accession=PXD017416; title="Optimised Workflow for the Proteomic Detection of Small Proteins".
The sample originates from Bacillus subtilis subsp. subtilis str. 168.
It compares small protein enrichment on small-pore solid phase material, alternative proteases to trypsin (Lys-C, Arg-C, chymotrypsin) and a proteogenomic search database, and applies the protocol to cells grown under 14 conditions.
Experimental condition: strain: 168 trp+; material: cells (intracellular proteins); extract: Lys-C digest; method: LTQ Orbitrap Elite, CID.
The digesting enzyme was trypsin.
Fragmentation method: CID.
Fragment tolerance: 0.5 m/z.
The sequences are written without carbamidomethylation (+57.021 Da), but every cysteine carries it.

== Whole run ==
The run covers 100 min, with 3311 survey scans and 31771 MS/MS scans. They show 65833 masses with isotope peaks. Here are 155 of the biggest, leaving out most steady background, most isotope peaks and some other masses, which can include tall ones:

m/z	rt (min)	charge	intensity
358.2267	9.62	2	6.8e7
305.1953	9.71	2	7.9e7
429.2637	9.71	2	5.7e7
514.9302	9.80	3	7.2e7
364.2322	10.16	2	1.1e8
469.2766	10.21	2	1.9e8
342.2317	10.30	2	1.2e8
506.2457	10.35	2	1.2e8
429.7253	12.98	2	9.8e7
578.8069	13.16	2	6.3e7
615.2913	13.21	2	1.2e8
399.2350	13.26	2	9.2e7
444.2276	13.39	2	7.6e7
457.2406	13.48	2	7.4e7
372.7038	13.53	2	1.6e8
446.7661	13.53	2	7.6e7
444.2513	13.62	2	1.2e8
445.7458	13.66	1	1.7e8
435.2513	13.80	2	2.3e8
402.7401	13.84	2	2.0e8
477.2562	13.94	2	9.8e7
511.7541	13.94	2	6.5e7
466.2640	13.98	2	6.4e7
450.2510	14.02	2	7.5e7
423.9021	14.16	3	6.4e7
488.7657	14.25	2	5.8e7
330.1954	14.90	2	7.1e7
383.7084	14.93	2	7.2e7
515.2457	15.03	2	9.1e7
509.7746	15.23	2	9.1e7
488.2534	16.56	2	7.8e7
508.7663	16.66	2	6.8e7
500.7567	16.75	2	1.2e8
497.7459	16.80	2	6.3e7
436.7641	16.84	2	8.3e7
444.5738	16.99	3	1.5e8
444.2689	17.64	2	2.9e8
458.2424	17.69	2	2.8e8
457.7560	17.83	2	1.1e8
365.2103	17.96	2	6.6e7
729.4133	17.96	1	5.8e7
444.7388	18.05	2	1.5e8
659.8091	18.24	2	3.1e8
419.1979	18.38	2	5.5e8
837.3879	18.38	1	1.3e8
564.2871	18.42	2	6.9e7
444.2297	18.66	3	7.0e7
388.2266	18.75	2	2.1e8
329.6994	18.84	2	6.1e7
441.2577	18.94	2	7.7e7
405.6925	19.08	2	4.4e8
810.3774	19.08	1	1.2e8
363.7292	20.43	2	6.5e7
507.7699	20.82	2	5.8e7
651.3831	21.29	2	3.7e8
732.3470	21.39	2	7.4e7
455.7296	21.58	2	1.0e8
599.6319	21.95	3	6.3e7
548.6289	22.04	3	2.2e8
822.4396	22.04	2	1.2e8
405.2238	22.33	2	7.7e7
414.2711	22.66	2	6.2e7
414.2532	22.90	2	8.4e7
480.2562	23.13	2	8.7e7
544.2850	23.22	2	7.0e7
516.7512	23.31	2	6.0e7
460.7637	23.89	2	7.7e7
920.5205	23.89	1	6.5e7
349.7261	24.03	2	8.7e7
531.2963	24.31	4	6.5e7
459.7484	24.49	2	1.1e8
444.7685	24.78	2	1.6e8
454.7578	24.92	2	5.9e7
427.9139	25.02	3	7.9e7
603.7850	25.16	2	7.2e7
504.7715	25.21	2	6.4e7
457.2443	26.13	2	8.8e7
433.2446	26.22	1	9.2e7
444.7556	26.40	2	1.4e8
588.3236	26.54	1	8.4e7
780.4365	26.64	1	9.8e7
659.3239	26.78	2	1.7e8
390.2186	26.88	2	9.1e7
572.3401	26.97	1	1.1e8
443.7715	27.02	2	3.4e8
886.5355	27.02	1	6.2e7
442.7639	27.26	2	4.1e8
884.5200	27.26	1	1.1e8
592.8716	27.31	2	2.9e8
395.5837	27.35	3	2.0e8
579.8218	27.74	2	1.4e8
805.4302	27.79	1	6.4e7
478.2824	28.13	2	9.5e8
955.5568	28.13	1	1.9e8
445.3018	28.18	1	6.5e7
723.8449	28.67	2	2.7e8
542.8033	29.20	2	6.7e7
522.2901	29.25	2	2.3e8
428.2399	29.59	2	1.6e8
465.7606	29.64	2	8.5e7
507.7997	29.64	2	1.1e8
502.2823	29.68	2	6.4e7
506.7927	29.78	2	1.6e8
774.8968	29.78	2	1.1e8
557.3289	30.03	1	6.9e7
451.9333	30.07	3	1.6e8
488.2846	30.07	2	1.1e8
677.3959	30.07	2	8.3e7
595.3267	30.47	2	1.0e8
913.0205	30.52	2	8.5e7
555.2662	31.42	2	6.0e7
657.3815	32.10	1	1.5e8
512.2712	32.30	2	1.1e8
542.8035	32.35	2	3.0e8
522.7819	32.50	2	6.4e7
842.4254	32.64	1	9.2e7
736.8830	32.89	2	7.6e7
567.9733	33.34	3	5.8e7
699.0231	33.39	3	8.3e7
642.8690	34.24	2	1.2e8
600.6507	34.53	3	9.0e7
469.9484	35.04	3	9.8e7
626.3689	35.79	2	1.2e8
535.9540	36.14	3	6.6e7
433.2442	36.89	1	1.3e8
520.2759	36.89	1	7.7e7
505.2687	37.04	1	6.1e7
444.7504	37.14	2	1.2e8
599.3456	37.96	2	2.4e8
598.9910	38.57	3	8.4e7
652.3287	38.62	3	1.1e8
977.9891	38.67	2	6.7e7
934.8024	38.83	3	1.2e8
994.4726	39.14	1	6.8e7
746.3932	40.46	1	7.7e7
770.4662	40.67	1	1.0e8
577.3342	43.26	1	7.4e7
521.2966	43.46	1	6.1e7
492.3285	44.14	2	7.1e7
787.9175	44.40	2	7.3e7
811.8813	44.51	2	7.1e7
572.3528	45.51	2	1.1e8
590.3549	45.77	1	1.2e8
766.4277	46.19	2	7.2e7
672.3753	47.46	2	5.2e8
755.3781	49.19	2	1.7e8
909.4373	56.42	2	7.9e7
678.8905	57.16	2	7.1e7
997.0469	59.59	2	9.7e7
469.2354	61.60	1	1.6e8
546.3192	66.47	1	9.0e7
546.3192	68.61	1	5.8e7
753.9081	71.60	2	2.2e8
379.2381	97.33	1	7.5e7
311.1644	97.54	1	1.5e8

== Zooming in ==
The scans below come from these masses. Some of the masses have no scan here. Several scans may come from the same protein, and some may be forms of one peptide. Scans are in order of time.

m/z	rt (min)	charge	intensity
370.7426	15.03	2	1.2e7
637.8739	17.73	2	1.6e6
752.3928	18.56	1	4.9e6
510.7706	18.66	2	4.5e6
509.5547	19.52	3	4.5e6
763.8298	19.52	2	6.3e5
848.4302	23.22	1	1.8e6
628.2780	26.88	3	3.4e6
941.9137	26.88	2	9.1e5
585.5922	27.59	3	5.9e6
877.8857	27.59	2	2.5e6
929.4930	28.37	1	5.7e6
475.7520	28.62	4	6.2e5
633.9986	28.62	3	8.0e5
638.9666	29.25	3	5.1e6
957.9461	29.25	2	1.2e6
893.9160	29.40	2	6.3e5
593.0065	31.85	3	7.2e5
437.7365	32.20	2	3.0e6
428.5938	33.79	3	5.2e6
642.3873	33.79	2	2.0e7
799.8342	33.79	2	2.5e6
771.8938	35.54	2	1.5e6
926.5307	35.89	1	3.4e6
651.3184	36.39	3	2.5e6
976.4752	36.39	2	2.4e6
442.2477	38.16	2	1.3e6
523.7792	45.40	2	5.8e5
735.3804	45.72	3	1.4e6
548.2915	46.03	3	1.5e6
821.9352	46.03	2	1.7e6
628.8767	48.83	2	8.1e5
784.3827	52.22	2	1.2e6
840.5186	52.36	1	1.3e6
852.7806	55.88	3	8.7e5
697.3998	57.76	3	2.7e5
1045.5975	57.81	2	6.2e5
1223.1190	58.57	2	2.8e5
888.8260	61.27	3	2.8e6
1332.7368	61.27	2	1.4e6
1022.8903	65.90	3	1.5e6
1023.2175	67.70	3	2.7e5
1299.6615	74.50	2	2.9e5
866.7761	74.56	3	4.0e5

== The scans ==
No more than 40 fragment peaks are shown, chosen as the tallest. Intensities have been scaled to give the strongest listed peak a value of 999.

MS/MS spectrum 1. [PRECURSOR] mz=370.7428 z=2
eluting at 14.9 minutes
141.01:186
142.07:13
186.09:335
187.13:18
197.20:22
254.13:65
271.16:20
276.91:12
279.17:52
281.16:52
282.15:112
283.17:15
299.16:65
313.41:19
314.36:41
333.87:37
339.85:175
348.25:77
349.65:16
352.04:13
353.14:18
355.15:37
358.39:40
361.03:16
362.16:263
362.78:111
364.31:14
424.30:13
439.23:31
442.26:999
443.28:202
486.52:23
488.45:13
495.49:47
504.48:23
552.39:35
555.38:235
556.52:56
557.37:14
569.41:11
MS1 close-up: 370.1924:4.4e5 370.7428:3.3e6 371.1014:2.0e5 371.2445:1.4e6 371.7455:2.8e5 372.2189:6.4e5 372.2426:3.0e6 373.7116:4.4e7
Possible peptides:
#1 GKLLPGR (moderate)
Labelled peaks: 442.26 y4, 186.09 b2, 555.38 y5, 443.28 y4 isotope, 282.15 b3-NH3, 299.16 b3, 556.52 y5 isotope, 281.16 b3-H2O

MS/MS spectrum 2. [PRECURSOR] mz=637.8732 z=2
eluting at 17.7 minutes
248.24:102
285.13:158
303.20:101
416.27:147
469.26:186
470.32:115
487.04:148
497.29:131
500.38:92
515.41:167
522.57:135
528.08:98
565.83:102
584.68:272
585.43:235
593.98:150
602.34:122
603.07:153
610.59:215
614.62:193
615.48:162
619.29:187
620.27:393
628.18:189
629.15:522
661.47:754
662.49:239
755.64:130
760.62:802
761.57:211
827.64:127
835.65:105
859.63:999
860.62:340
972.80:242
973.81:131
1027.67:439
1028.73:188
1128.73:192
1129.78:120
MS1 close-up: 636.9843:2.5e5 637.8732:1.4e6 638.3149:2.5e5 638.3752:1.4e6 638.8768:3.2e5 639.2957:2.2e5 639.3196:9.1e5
Possible peptides:
#1 GSSAIVVGRSITK (very high)
Labelled peaks: 859.63 y8, 760.62 y7, 661.47 y6, 629.15 p-H2O++, 1027.67 b11, 860.62 y8 isotope, 972.80 y9, 662.49 y6 isotope, 761.57 y7 isotope, 1128.73 b12, 1028.73 b11 isotope, 515.41 b6, 285.13 b4-H2O, 487.04 y9++, 416.27 b5, 522.57 y10++, 973.81 y9 isotope, 497.29 b6-H2O, 827.64 b9, 1129.78 b12 isotope, 248.24 y2, 303.20 b4

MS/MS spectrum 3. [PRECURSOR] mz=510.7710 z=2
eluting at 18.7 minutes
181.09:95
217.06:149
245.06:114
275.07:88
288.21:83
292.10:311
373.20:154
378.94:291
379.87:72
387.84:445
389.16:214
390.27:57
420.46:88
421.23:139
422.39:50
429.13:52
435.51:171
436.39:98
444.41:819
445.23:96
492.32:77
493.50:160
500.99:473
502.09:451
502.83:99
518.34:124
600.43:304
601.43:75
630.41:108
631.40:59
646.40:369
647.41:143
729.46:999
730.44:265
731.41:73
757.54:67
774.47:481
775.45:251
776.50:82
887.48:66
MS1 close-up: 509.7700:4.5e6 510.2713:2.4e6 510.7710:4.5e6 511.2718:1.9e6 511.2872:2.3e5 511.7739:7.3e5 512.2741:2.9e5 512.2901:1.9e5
Possible peptides:
#1 YQEGPSIVK (very high)
Labelled peaks: 729.46 y7, 292.10 b2, 600.43 y6, 730.44 y7 isotope, 775.45 b7, 421.23 b3, 420.46 y8-H2O++, 275.07 b2-NH3, 776.50 b7 isotope, 601.43 y6 isotope, 757.54 b7-H2O, 422.39 b3 isotope

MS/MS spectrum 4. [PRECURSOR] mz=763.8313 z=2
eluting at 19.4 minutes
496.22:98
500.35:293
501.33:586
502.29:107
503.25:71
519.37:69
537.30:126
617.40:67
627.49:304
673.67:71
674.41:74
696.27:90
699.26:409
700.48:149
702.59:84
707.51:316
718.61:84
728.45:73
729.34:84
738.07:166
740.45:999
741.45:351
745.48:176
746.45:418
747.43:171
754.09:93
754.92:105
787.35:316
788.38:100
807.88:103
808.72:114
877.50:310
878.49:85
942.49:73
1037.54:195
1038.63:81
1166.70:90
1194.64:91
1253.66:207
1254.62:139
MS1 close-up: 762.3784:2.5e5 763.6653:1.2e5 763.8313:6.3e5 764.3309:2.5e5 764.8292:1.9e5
Possible peptides:
#1 ICSECHPFYTGR (very high)
Labelled peaks: 740.45 y6, 741.45 y6 isotope, 707.51 y11++, 787.35 b6, 877.50 y7, 627.49 y10++, 1253.66 y10, 1037.54 y8, 1254.62 y10 isotope, 754.92 p-H2O++, 788.38 b6 isotope, 496.22 y4, 1194.64 b9, 1166.70 y9, 878.49 y7 isotope, 1038.63 y8 isotope, 519.37 y8++

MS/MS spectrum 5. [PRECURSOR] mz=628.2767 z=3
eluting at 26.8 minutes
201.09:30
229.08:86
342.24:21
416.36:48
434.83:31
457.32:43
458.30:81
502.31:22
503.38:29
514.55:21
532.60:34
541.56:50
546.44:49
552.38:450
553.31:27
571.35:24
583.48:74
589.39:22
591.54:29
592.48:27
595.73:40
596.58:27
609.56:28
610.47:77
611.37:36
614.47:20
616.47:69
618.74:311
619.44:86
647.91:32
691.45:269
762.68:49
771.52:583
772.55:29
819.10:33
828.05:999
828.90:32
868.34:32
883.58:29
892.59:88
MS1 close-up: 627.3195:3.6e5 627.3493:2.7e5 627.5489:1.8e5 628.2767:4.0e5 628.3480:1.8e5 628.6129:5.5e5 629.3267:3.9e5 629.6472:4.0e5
Possible peptides:
#1 VEICSECHPFYTGRQ (very high)
Labelled peaks: 828.05 y13++, 771.52 y12++ or y6, 552.38 y13+++, 691.45 y11++, 892.59 y14++, 229.08 b2, 583.48 y9++, 868.34 y7, 647.91 y10++, 434.83 y7++, 201.09 a2, 503.38 y8++, 502.31 b4

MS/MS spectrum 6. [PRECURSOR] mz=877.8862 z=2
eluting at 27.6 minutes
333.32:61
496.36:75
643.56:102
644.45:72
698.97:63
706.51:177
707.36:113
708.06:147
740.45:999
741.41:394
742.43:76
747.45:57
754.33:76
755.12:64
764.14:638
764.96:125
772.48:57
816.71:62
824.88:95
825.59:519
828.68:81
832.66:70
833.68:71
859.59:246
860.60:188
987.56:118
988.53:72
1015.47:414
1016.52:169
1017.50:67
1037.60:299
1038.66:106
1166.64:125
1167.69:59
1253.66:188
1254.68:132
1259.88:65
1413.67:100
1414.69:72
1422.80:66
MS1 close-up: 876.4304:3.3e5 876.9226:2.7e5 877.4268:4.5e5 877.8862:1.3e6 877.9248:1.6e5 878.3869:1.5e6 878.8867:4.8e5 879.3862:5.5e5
Relative to scan 5, the neutral mass is about 128.05 Da lighter. Moved by the same mass, divided by the ion's charge: scan 5's y7 to 740.45 (y6 here), y13++ to 764.14 (y12++ here), y14++ to 828.68 (y13++ here).
Possible peptides:
#1 VEICSECHPFYTGR (very high)
Labelled peaks: 740.45 y6, 764.14 y12++, 1015.47 b8, 741.41 y6 isotope, 1037.60 y8, 859.59 y7-H2O, 1253.66 y10, 1016.52 b8 isotope, 1254.68 y10 isotope, 1166.64 y9, 987.56 a8, 1038.66 y8 isotope, 643.56 y5, 1413.67 y11, 828.68 y13++, 496.36 y4, 1414.69 y11 isotope, 1422.80 b11, 333.32 y3, 1167.69 y9 isotope

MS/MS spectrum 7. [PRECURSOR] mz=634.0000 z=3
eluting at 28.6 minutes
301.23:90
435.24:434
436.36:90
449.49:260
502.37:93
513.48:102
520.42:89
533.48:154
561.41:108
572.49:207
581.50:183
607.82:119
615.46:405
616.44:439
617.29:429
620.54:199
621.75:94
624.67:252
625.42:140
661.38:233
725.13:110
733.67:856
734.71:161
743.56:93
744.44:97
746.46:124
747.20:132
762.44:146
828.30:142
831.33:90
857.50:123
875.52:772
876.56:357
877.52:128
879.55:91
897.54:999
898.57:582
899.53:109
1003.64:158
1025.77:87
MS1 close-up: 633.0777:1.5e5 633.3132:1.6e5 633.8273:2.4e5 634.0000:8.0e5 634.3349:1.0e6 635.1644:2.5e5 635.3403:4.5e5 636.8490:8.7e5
Possible peptides:
#1 YRDPETLKPVEYYVK (very high)
Labelled peaks: 897.54 y7, 733.67 y12++, 875.52 b7, 898.57 y7 isotope, 435.24 b3, 876.56 b7 isotope, 449.49 y7++, 661.38 b5, 572.49 y4, 620.54 y10++, 1003.64 b8, 762.44 b6, 828.30 b13++, 746.46 b12++, 857.50 b7-H2O, 513.48 y8++, 744.44 b6-H2O, 502.37 b8++, 879.55 y7-H2O, 436.36 b3 isotope, 1025.77 y8

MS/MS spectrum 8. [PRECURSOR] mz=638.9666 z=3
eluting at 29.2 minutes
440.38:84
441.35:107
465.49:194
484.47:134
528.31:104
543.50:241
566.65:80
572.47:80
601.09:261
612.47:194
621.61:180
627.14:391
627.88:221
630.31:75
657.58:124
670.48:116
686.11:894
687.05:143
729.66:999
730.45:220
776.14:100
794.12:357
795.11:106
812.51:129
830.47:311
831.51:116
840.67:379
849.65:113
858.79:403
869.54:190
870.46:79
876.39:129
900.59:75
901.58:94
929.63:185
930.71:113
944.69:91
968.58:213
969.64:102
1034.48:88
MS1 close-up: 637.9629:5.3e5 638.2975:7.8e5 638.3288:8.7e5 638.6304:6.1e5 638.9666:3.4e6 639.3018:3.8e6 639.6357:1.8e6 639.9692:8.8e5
Possible peptides:
#1 QAEESGLDGVVCSVHEAK (very high)
Labelled peaks: 729.66 y14++, 686.11 y13++, 858.79 y16++, 840.67 b16-H2O++, 794.12 y15++, 830.47 y7 or b8, 601.09 y11++, 543.50 y10++ or b11++, 968.58 b10-H2O, 465.49 y8++, 929.63 y8, 484.47 y4, 812.51 y7-H2O or b8-H2O, 657.58 y12++, 670.48 y6, 849.65 b16++ or y16-H2O++, 930.71 y8 isotope, 528.31 b5-NH3, 969.64 b10-H2O isotope, 776.14 b15-H2O++, 440.38 b4-H2O

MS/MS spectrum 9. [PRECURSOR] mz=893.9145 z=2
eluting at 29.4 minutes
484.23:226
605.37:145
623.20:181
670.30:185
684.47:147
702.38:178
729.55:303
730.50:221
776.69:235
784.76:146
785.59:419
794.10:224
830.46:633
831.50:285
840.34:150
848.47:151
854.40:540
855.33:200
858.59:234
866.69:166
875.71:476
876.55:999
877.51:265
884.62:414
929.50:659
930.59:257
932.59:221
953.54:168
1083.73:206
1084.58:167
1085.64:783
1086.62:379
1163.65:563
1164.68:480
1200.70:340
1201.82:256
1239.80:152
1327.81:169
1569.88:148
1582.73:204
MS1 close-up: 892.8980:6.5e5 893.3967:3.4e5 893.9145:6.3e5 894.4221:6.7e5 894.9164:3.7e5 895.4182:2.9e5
Relative to scan 8, this peptide measures about 128.06 Da lighter. The peaks in common include scan 8's y4, y6, y8, y14++ and y15++.
Possible peptides:
#1 AEESGLDGVVCSVHEAK (very high)
Labelled peaks: 1085.64 y10, 929.50 y8, 830.46 y7, 785.59 b15++, 884.62 p-H2O++, 1086.62 y10 isotope, 1200.70 y11, 729.55 y14++, 831.50 y7 isotope, 930.59 y8 isotope, 1201.82 y11 isotope, 858.59 y16++ or b9, 484.23 y4, 794.10 y15++, 670.30 y6, 702.38 b7, 1569.88 b15 or y15-NH3, 684.47 b7-H2O

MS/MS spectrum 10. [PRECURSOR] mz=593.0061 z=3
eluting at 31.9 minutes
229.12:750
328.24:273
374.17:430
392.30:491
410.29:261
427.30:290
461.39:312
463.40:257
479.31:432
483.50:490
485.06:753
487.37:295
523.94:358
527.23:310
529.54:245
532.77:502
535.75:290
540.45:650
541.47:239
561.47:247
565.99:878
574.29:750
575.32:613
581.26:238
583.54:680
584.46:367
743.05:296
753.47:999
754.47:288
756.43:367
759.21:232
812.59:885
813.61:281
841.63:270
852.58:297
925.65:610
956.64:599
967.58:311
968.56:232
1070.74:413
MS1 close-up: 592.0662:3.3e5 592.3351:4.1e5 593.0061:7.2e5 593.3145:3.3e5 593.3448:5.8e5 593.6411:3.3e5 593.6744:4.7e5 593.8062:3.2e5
Possible peptides:
#1 RLASLGVDLVNVHAAGGK (high)
Labelled peaks: 753.47 y8, 812.59 b8, 540.45 y6, 925.65 b9, 483.50 y10++, 852.58 y9, 813.61 b8 isotope, 410.29 b4-H2O, 463.40 b9++, 759.21 b15++

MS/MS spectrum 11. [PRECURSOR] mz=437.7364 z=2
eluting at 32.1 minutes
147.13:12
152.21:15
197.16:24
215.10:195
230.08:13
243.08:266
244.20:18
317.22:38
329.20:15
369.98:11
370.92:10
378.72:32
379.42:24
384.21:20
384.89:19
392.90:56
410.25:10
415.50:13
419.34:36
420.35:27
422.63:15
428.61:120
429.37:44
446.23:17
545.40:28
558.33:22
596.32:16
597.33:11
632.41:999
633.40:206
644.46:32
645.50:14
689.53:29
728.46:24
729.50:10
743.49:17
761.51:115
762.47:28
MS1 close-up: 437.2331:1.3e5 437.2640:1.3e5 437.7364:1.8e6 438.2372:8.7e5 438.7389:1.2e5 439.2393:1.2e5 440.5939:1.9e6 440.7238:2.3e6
Possible peptides:
#1 LEWEGIK (very high)
Labelled peaks: 632.41 y5, 243.08 b2, 633.40 y5 isotope, 215.10 a2, 428.61 p-H2O++, 761.51 y6, 317.22 y3, 762.47 y6 isotope, 728.46 b6, 558.33 b4, 729.50 b6 isotope

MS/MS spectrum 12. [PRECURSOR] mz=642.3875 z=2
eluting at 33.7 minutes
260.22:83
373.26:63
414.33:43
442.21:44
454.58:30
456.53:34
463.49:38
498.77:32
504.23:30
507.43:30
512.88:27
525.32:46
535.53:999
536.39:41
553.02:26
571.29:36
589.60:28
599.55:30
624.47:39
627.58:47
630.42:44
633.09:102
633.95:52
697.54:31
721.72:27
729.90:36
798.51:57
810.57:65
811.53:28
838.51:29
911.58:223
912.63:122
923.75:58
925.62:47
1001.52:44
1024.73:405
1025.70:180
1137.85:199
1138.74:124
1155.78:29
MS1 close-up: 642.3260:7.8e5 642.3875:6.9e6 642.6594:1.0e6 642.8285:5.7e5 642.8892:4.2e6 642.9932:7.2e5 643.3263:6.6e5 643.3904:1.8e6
Possible peptides:
#1 VDAERNLLLIK (very high)
Labelled peaks: 535.53 y9++, 1024.73 b9, 911.58 b8, 1137.85 b10, 1025.70 b9 isotope, 1138.74 b10 isotope, 912.63 b8 isotope, 633.09 p-H2O++, 260.22 y2, 373.26 y3, 798.51 b7, 571.29 b5, 599.55 y5

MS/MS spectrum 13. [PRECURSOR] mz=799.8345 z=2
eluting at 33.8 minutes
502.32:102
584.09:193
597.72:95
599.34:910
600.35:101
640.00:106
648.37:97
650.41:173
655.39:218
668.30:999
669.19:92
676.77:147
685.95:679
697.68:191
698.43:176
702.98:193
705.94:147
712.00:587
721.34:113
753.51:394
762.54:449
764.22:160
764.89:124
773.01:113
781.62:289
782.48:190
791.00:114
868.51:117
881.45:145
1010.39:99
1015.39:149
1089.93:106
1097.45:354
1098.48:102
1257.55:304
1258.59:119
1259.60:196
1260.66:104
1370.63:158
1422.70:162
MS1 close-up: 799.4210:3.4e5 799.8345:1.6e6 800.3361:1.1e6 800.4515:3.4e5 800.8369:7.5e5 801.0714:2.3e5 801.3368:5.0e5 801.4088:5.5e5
Relative to scan 6, the neutral mass is about 156.10 Da lighter. Shared peaks include scan 6's b8 and b11. Shifted by that mass, divided by the ion's charge: scan 6's y8 to 881.45 (y7 here), y9 to 1010.39 (y8 here), y10 to 1097.45 (y9 here), y11 to 1257.55 (y10 here), y12++ to 685.95 (y11++ here).
Possible peptides:
#1 VEICSECHPFYTG (very high)
Labelled peaks: 685.95 y11++, 712.00 b11++, 762.54 b12++, 1097.45 y9, 1257.55 y10, 1259.60 b10, 1422.70 b11, 1370.63 y11, 1015.39 b8, 881.45 y7, 1258.59 y10 isotope, 791.00 p-H2O++, 721.34 y6, 1260.66 b10 isotope, 502.32 b4, 1098.48 y9 isotope, 1010.39 y8

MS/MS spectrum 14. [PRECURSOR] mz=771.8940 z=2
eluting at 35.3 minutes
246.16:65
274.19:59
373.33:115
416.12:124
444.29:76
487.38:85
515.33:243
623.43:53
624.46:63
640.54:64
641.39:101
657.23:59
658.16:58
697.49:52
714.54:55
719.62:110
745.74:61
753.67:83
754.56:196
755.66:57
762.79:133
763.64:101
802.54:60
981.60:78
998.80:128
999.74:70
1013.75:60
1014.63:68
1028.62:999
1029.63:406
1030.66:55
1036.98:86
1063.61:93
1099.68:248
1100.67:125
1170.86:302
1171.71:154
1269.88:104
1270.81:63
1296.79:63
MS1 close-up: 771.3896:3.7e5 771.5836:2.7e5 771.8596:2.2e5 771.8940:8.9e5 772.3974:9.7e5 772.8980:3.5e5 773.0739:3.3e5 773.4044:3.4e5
Possible peptides:
#1 CLVAAPEGVEELQK (high)
Labelled peaks: 1028.62 y9, 1029.63 y9 isotope, 1170.86 y11, 1099.68 y10, 515.33 b5, 1171.71 y11 isotope, 762.79 p-H2O++, 1100.67 y10 isotope, 373.33 b3, 1269.88 y12, 487.38 a5, 444.29 b4, 246.16 a2, 1270.81 y12 isotope, 802.54 y7, 274.19 b2

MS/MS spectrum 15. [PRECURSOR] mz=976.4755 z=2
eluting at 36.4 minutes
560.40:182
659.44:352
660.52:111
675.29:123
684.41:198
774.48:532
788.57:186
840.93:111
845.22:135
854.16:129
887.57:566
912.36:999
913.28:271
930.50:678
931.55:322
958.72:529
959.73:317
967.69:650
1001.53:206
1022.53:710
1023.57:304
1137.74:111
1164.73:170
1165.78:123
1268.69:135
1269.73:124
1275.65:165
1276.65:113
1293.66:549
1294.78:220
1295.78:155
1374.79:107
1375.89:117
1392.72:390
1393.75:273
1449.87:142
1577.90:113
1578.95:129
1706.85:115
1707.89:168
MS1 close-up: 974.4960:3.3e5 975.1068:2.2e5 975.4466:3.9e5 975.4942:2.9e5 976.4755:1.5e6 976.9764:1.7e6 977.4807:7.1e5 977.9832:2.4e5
Possible peptides:
#1 ELRGVEMDAYEVGQEVK (very high)
Labelled peaks: 912.36 y16++, 1022.53 y9, 930.50 b8, 967.69 p-H2O++, 1293.66 b11, 1392.72 b12, 659.44 y6, 931.55 b8 isotope, 1023.57 y9 isotope, 1393.75 b12 isotope, 1294.78 b11 isotope, 1001.53 b9, 684.41 b6, 788.57 y7, 560.40 y5, 1164.73 b10, 1275.65 b11-H2O, 1449.87 b13, 1268.69 y11, 854.16 b15++, 1578.95 b14 isotope, 1269.73 y11 isotope, 1165.78 b10 isotope, 1706.85 b15, 1577.90 b14, 660.52 y6 isotope, 1137.74 y10, 1374.79 b12-H2O

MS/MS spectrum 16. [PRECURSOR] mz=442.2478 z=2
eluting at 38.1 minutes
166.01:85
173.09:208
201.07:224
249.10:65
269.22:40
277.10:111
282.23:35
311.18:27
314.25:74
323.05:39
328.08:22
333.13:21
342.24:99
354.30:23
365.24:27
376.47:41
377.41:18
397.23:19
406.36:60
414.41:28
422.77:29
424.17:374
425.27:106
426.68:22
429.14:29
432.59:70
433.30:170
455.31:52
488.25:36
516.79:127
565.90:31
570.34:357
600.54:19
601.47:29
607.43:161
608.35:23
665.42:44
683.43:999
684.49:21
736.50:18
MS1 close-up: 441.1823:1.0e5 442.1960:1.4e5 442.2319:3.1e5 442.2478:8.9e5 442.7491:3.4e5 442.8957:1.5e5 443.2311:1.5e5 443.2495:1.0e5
Possible peptides:
#1 SLIDTVVH (high)
Labelled peaks: 683.43 y6, 570.34 y5, 201.07 b2, 173.09 a2, 433.30 p-H2O++, 342.24 y6++, 314.25 b3, 455.31 y4, 665.42 y6-H2O, 429.14 b4, 354.30 y3, 684.49 y6 isotope

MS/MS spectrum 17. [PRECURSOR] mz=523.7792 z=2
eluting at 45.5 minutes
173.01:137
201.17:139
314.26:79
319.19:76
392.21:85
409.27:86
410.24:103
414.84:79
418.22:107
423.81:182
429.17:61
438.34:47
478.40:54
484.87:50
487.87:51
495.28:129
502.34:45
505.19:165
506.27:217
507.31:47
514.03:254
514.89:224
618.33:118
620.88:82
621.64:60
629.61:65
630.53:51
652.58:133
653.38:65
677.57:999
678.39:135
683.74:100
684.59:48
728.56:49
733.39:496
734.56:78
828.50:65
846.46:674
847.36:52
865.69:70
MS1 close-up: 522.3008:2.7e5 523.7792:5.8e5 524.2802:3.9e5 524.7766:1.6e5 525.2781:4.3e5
Relative to scan 16, the neutral mass is about 163.06 Da heavier. The peaks in common include scan 16's b2, b3 and b4. Shifted by that mass, divided by the ion's charge: scan 16's y4 to 618.33 (y5 here), y5 to 733.39 (y6 here), y6 to 846.46 (y7 here), y6++ to 423.81 (y7++ here).
Possible peptides:
#1 SLIDTVVHY (very high)
Labelled peaks: 846.46 y7, 733.39 y6, 423.81 y7++, 201.17 b2, 618.33 y5, 418.22 y3, 414.84 y7-H2O++, 314.26 b3, 734.56 y6 isotope, 319.19 y2, 828.50 y7-H2O, 429.17 b4, 847.36 y7 isotope, 728.56 b7, 502.34 a5

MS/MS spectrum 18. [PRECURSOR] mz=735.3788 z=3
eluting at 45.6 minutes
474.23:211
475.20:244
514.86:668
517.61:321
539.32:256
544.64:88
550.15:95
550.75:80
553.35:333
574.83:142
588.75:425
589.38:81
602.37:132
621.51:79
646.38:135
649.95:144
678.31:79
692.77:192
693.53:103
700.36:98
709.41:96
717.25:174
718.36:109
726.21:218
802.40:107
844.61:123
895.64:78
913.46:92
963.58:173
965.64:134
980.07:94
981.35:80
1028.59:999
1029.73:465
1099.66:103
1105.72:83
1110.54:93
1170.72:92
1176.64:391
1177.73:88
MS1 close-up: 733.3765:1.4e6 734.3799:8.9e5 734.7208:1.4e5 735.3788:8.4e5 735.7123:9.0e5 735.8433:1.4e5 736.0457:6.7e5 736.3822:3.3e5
Against scan 14, the neutral mass is about 661.34 Da heavier. Recurring here: that scan's y7, y9, y10 and y11. Moved by the same mass: that scan's b4 to 1105.72 (b9 here), b5 to 1176.64 (b10 here).
Possible peptides:
#1 NIRFMCLVAAPEGVEELQK (high)
Labelled peaks: 1028.59 y9, 514.86 y9++, 588.75 b10++, 1176.64 b10, 553.35 b9++, 646.38 y5, 965.64 b17++, 844.61 b15++, 802.40 y7, 1099.66 y10, 980.07 y17-H2O++, 913.46 y8-H2O, 1170.72 y11, 1177.73 b10 isotope, 1105.72 b9, 550.75 y10++

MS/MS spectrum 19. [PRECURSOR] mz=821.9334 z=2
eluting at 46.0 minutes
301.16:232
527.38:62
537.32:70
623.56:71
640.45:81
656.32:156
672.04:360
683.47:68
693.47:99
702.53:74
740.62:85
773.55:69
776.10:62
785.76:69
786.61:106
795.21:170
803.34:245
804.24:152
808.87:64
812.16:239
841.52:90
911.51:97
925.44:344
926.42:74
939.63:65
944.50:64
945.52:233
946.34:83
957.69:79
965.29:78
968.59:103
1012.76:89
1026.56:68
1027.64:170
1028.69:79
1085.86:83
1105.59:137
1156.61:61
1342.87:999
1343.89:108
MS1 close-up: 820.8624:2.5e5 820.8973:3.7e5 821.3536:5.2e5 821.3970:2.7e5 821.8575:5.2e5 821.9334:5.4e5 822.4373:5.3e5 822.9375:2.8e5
Possible peptides:
#1 YHPCQALADLLTIK (very high)
Labelled peaks: 1342.87 y12, 672.04 y12++, 301.16 b2, 1343.89 y12 isotope, 740.62 y13++ or b6-NH3, 1085.86 y10, 957.69 y9, 702.53 y6, 623.56 y11++, 773.55 y7, 939.63 y9-H2O

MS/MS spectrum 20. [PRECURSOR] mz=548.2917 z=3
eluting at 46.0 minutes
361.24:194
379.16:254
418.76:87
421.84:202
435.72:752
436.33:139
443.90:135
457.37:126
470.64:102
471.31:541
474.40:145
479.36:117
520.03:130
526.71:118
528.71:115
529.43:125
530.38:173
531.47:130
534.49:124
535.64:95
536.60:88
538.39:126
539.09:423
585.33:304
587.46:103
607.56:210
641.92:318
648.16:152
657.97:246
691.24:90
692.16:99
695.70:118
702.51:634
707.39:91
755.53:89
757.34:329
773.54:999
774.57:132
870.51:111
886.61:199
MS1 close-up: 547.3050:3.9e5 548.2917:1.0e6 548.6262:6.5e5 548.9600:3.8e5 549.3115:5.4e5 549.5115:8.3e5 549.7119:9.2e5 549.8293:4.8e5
Possible peptides:
#1 YHPCQALADLLTIK (very high)
Labelled peaks: 773.54 y7, 435.72 b7++, 702.51 y6, 471.31 b8++, 757.34 b6, 641.92 b11++, 585.33 b10++, 379.16 b6++, 886.61 y8, 361.24 y3, 474.40 y4, 443.90 y8++, 774.57 y7 isotope, 457.37 y4-NH3, 479.36 y9++, 528.71 b9++, 870.51 b7, 587.46 y5

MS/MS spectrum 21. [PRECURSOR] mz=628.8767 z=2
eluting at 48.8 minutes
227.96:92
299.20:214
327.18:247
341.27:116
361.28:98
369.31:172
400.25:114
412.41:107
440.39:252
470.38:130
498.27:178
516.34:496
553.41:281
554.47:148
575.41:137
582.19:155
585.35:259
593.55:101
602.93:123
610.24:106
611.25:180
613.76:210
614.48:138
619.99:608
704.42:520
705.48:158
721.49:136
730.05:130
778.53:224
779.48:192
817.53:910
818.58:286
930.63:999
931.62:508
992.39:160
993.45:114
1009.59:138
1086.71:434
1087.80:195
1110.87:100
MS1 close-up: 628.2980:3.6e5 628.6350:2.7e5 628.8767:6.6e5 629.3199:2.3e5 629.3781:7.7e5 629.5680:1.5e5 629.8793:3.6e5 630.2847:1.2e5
Possible peptides:
#1 AVGVLIEDVLTK (very high)
Labelled peaks: 930.63 y8, 817.53 y7, 619.99 p-H2O++, 704.42 y6, 931.62 y8 isotope, 1086.71 y10, 818.58 y7 isotope, 553.41 b6, 440.39 b5, 327.18 b4, 299.20 a4, 1087.80 y10 isotope, 705.48 y6 isotope, 1009.59 b10, 575.41 y5, 412.41 a5, 593.55 y11++, 361.28 y3

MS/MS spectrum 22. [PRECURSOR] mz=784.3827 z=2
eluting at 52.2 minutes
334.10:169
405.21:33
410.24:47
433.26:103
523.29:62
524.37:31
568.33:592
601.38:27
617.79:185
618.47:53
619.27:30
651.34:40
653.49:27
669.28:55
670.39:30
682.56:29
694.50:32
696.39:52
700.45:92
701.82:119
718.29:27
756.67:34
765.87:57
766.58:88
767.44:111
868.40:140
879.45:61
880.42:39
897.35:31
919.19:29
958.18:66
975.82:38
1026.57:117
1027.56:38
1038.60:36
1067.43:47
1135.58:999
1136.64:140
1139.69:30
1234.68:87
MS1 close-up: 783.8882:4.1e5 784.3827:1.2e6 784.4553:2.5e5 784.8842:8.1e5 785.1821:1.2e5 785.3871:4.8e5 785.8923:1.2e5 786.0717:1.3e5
Possible peptides:
#1 GYIVPGLGDAGDRMF (very high)
Labelled peaks: 1135.58 y11, 568.33 y4, 617.79 y12++, 334.10 b3, 1136.64 y11 isotope, 868.40 y8, 701.82 b14++, 433.26 b4, 700.45 b7, 1234.68 y12, 696.39 y6, 1038.60 y10, 405.21 a4, 682.56 b7-H2O

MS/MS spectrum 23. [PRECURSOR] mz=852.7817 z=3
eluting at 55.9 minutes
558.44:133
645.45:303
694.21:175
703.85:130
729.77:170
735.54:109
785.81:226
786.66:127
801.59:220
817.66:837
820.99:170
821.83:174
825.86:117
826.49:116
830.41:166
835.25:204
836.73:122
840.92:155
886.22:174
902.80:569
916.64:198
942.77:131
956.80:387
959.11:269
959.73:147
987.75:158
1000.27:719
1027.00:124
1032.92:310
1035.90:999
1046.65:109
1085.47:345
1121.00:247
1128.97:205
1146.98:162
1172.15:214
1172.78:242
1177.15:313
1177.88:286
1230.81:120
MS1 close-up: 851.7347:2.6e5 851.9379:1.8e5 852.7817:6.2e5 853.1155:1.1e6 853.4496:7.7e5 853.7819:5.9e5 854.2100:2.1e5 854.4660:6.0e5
Possible peptides:
#1 TYDLFIIGGGITGAGTALDAASRGMK (high)
Labelled peaks: 817.66 y18++, 902.80 y20++, 1032.92 y22++, 1177.88 y12, 959.11 y21++, 835.25 y8, 1146.98 y24++, 703.85 y15++

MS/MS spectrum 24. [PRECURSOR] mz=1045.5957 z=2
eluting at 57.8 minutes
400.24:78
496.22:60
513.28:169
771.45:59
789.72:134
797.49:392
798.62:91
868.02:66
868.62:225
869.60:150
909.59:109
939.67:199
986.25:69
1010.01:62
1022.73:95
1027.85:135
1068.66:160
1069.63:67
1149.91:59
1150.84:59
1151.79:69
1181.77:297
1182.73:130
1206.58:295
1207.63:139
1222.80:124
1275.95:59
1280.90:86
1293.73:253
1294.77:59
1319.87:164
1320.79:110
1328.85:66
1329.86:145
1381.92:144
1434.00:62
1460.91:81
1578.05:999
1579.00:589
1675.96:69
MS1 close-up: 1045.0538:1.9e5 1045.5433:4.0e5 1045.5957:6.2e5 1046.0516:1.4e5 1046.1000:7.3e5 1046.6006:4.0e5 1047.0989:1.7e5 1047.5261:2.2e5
Possible peptides:
#1 NGDLIPVTVIEAAPNVVLQK (high)
Labelled peaks: 1578.05 y15, 1579.00 y15 isotope, 797.49 y7, 1181.77 y11, 1293.73 b13, 868.62 y8, 939.67 y9, 513.28 b5, 1068.66 y10, 869.60 y8 isotope, 1381.92 y13, 789.72 y15++, 1182.73 y11 isotope, 1222.80 b12, 909.59 b9, 1022.73 b10, 798.62 y7 isotope, 1280.90 y12, 400.24 b4, 1151.79 b11, 1069.63 y10 isotope, 496.22 b5-NH3, 1275.95 b13-H2O, 1294.77 b13 isotope

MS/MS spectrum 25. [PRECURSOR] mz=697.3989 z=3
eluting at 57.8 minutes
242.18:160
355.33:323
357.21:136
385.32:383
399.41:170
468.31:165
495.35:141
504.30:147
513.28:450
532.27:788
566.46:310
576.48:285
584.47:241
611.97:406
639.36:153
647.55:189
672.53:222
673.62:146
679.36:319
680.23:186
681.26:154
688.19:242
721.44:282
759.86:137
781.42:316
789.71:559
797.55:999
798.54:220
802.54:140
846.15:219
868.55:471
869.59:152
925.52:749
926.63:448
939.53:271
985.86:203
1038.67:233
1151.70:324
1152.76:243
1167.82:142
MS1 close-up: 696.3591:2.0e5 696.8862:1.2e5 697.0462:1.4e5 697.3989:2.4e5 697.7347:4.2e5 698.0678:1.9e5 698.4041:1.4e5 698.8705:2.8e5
Same neutral mass as scan 24, at another charge and at about the same time. Shared peaks include that scan's b5, b11, y7, y8, y9 and y15++.
Possible peptides:
#1 NGDLIPVTVIEAAPNVVLQK (high)
Labelled peaks: 797.55 y7, 789.71 y15++, 868.55 y8, 513.28 b5, 611.97 b12++, 1151.70 b11, 355.33 b7++, 576.48 b11++, 939.53 y9, 1152.76 b11 isotope, 798.54 y7 isotope, 846.15 y16++, 647.55 b13++, 399.41 y7++, 869.59 y8 isotope, 495.35 b5-H2O, 802.54 b16++

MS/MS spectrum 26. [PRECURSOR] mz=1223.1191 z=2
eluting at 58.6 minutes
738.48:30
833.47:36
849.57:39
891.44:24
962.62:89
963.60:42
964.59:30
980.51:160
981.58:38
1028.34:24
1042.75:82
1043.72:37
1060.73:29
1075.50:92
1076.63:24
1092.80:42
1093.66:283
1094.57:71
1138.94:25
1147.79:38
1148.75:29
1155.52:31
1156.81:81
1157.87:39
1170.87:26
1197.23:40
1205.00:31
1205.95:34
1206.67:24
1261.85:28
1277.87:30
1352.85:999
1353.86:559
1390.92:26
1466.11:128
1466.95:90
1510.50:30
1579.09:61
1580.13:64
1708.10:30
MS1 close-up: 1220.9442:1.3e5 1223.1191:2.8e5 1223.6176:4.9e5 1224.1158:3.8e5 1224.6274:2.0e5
Possible peptides:
#1 AMQ(deam)DAGYEIIPVNPTIDEALGVK (moderate)
Labelled peaks: 1352.85 y13, 1353.86 y13 isotope, 1093.66 b10, 980.51 b9, 1466.11 y14, 1075.50 b10-H2O, 1466.95 y14 isotope, 962.62 b9-H2O, 1042.75 y10, 1156.81 y11, 1094.57 b10 isotope, 1580.13 y15 isotope, 1579.09 y15, 849.57 b8-H2O, 1157.87 y11 isotope, 981.58 b9 isotope, 1043.72 y10 isotope, 738.48 b7, 1708.10 y16, 1261.85 a12

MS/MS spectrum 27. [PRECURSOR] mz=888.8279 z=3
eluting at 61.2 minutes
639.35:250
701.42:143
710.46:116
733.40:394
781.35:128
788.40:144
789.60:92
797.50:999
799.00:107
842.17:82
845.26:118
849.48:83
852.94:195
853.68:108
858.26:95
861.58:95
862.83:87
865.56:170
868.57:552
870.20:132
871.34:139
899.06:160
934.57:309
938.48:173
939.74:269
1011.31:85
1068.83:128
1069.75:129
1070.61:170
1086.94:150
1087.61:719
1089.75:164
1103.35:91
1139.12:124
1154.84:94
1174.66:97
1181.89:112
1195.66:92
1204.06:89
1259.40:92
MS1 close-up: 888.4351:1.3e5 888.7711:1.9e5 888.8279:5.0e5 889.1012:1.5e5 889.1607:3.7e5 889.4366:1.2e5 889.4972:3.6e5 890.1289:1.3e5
Against scan 24, the neutral mass is about 574.29 Da heavier. The peaks in common include that scan's y7, y8, y9, y10 and y11. Shifted by that mass: scan 24's b5 to 1087.61 (b10 here).
Possible peptides:
#1 QVFAENGDLIPVTVIEAAPNVVLQK (high)
Labelled peaks: 797.50 y7, 1087.61 b10, 868.57 y8, 733.40 b14-H2O++, 934.57 b18++, 939.74 y9, 1070.61 b10-NH3, 1089.75 b21++, 899.06 b17++, 1068.83 y10, 1139.12 b22++, 1181.89 y11, 799.00 b15++, 861.58 b8

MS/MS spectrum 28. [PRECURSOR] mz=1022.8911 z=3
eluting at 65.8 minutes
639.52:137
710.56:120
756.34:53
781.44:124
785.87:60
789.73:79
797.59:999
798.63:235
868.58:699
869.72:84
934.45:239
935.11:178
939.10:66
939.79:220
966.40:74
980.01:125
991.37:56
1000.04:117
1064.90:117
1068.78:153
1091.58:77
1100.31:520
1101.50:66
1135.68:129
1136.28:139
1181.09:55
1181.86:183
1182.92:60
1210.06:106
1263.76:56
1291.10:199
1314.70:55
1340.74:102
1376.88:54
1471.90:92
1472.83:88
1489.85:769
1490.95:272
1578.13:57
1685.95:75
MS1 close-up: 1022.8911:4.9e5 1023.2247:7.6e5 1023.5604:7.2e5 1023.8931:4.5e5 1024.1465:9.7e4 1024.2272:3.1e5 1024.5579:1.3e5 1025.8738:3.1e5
Relative to scan 27, this peptide measures about 402.19 Da heavier. Recurring here: scan 27's y7, y8, y9, y10 and y11. Shifted by that mass, divided by the ion's charge: scan 27's b8 to 1263.76 (b12 here), b10 to 1489.85 (b14 here), b15++ to 1000.04 (b19++ here), b17++ to 1100.31 (b21++ here), b18++ to 1135.68 (b22++ here).
Possible peptides:
#1 IGMTQVFAENGDLIPVTVIEAAPNVVLQK (high)
Labelled peaks: 797.59 y7, 1489.85 b14, 868.58 y8, 1100.31 b21++, 1490.95 b14 isotope, 798.63 y7 isotope, 939.79 y9, 1291.10 b25++, 1181.86 y11, 1068.78 y10, 1135.68 b22++, 1064.90 b20++, 1000.04 b19++, 1471.90 b14-H2O, 1472.83 b14-H2O isotope, 869.72 y8 isotope, 789.73 y15++, 1091.58 b10, 1685.95 b16, 1182.92 y11 isotope, 1578.13 y15, 991.37 b19-H2O++, 1263.76 b12, 1376.88 b13

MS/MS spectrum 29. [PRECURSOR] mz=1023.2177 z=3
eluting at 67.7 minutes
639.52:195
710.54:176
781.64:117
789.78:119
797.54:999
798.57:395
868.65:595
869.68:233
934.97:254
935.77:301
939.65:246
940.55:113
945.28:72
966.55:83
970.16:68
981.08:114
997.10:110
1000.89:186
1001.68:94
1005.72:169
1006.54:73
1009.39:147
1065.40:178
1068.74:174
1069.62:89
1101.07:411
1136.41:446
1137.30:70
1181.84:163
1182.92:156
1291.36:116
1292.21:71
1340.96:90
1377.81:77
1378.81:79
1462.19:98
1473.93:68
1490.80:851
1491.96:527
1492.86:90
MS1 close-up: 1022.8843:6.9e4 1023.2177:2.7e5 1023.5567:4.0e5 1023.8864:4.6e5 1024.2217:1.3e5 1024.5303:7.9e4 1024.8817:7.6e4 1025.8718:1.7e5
Relative to scan 28, this peptide measures about 0.98 Da heavier. The peaks in common include that scan's b25++, y7, y8, y9, y10, y11 and y15++.
Possible peptides:
#1 IGMTQVFAEN(deam)GDLIPVTVIEAAPNVVLQK (low)
#2 IGMTQ(deam)VFAENGDLIPVTVIEAAPNVVLQK (very low)
Labelled peaks (first sequence): 797.54 y7, 1490.80 b14, 868.65 y8, 1491.96 b14 isotope, 1136.41 b22++, 798.57 y7 isotope, 934.97 b18-H2O++, 939.65 y9, 869.68 y8 isotope, 1000.89 b19++, 1065.40 b20++, 1068.74 y10, 1181.84 y11, 789.78 y15++, 1291.36 b25++, 940.55 y9 isotope, 1340.96 b26++, 1069.62 y10 isotope, 1378.81 b13 isotope, 1377.81 b13, 1473.93 b14-NH3

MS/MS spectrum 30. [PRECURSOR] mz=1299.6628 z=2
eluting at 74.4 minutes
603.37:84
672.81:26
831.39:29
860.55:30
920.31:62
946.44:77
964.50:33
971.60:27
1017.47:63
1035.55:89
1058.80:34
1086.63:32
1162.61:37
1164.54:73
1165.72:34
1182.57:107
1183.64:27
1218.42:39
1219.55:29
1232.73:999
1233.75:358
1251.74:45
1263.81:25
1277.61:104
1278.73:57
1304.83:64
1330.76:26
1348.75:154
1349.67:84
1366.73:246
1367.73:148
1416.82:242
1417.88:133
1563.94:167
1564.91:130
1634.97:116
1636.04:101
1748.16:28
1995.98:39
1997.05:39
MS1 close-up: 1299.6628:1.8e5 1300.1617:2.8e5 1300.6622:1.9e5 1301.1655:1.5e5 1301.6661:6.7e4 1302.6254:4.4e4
Possible peptides:
#1 DFASAEETLAFLAPFQQEPLFVK (high)
Labelled peaks: 1232.73 y10, 1233.75 y10 isotope, 1366.73 b13, 1416.82 y12, 1563.94 y13, 1348.75 b13-H2O, 1367.73 b13 isotope, 1417.88 y12 isotope, 1564.91 y13 isotope, 1634.97 y14, 1182.57 b11, 1277.61 b12-H2O, 1636.04 y14 isotope, 1035.55 b10, 1349.67 b13-H2O isotope, 603.37 y5 or b6-H2O, 946.44 b9-H2O, 1164.54 b11-H2O, 1017.47 b10-H2O, 1278.73 b12-H2O isotope, 1997.05 b18 isotope, 1995.98 b18, 1165.72 b11-H2O isotope, 964.50 b9, 860.55 y7, 1748.16 y15, 971.60 y8-NH3, 1183.64 b11 isotope

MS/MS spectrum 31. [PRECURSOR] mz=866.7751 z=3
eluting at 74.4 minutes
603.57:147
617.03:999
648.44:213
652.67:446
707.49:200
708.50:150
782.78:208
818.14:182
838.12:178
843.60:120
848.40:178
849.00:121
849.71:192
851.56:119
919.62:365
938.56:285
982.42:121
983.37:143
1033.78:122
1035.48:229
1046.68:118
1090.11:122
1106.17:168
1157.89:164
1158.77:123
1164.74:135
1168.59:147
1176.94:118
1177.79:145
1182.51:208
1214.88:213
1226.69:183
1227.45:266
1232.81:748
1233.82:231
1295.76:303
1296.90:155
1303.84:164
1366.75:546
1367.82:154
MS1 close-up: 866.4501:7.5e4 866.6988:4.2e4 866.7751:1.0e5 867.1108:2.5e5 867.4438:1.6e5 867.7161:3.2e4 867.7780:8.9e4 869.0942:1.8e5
Same neutral mass as scan 30, in a different charge state and at about the same time. Recurring here: that scan's b10, b11, b13 and y10.
Possible peptides:
#1 DFASAEETLAFLAPFQQEPLFVK (high)
Labelled peaks: 617.03 y10++, 1232.81 y10, 1366.75 b13, 652.67 y11++, 1295.76 b12, 1233.82 y10 isotope, 1035.48 b10, 648.44 b12++, 782.78 y13++, 1182.51 b11, 1226.69 b22++, 818.14 y14++, 1303.84 y11, 1296.90 b12 isotope, 1367.82 b13 isotope, 603.57 y5, 843.60 y7-NH3, 851.56 b8

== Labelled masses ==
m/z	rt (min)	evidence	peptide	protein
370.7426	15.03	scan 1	GKLLPGR (uncertain)	rplC, if the peptide is right
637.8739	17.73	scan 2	GSSAIVVGRSITK	pyrF
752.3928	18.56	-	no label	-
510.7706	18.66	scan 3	YQEGPSIVK	pyrF
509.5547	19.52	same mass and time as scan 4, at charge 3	ICSECHPFYTGR	rpmE
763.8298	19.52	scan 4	ICSECHPFYTGR	rpmE
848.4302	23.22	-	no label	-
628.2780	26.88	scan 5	VEICSECHPFYTGRQ	rpmE
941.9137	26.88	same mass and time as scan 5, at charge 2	VEICSECHPFYTGRQ	rpmE
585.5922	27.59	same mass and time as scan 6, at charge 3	VEICSECHPFYTGR	rpmE
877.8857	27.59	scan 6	VEICSECHPFYTGR	rpmE
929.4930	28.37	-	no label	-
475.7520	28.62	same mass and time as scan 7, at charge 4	YRDPETLKPVEYYVK	upp
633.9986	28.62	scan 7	YRDPETLKPVEYYVK	upp
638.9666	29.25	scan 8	QAEESGLDGVVCSVHEAK	pyrF
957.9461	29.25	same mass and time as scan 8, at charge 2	QAEESGLDGVVCSVHEAK	pyrF
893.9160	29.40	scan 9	AEESGLDGVVCSVHEAK	pyrF
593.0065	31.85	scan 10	RLASLGVDLVNVHAAGGK	pyrF
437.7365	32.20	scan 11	LEWEGIK	pyrF
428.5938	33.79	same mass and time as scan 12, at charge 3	VDAERNLLLIK	rplC
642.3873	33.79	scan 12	VDAERNLLLIK	rplC
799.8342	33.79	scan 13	VEICSECHPFYTG	rpmE
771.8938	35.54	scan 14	CLVAAPEGVEELQK	upp
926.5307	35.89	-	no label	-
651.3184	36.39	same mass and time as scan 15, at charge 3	ELRGVEMDAYEVGQEVK	rplC
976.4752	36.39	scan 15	ELRGVEMDAYEVGQEVK	rplC
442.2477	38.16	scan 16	SLIDTVVH	pyrF
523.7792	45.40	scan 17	SLIDTVVHY	pyrF
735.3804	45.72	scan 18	NIRFMCLVAAPEGVEELQK	upp
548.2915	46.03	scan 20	YHPCQALADLLTIK	argF
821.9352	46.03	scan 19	YHPCQALADLLTIK	argF
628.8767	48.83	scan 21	AVGVLIEDVLTK	glpD
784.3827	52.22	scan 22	GYIVPGLGDAGDRMF	upp
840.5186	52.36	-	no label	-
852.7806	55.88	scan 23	TYDLFIIGGGITGAGTALDAASRGMK	glpD
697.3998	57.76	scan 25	NGDLIPVTVIEAAPNVVLQK	rplC
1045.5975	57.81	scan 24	NGDLIPVTVIEAAPNVVLQK	rplC
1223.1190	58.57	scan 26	AMQ(deam)DAGYEIIPVNPTIDEALGVK (uncertain)	yneT, if the peptide is right
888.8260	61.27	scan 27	QVFAENGDLIPVTVIEAAPNVVLQK	rplC
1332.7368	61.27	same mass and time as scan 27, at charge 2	QVFAENGDLIPVTVIEAAPNVVLQK	rplC
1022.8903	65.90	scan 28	IGMTQVFAENGDLIPVTVIEAAPNVVLQK	rplC
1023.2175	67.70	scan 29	IGMTQVFAEN(deam)GDLIPVTVIEAAPNVVLQK (uncertain)	rplC, if the peptide is right
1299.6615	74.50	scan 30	DFASAEETLAFLAPFQQEPLFVK	pyrF
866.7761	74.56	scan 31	DFASAEETLAFLAPFQQEPLFVK	pyrF

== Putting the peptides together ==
- Scans 2, 3, 8, 9, 10, 11, 16, 17, 30 and 31: 9 peptides of Orotidine 5'-phosphate decarboxylase (pyrF, P25971). These scans cover residues 11-33, 40-48, 76-93, 139-147, 150-167, 207-219 and 232-238 of its 239 residues.
- Scans 4, 5, 6 and 13: 4 peptides of Large ribosomal subunit protein bL31 (rpmE, Q03223). These scans cover residues 33-47 of its 66 residues.
- Scans 7, 14, 18 and 22: 4 peptides of Uracil phosphoribosyltransferase (upp, P39149). These scans cover residues 103-117, 154-172 and 192-206 of its 209 residues.
- Scans 12, 15, 24, 25, 27 and 28: 5 peptides of Large ribosomal subunit protein uL3 (rplC, P42920). These scans cover residues 10-38, 82-98 and 179-189 of its 209 residues. Scans 1 and 29 may belong here too.
- Scans 21 and 23: 2 peptides of Aerobic glycerol-3-phosphate dehydrogenase (glpD, P18158). These scans cover residues 22-47 and 207-218 of its 555 residues.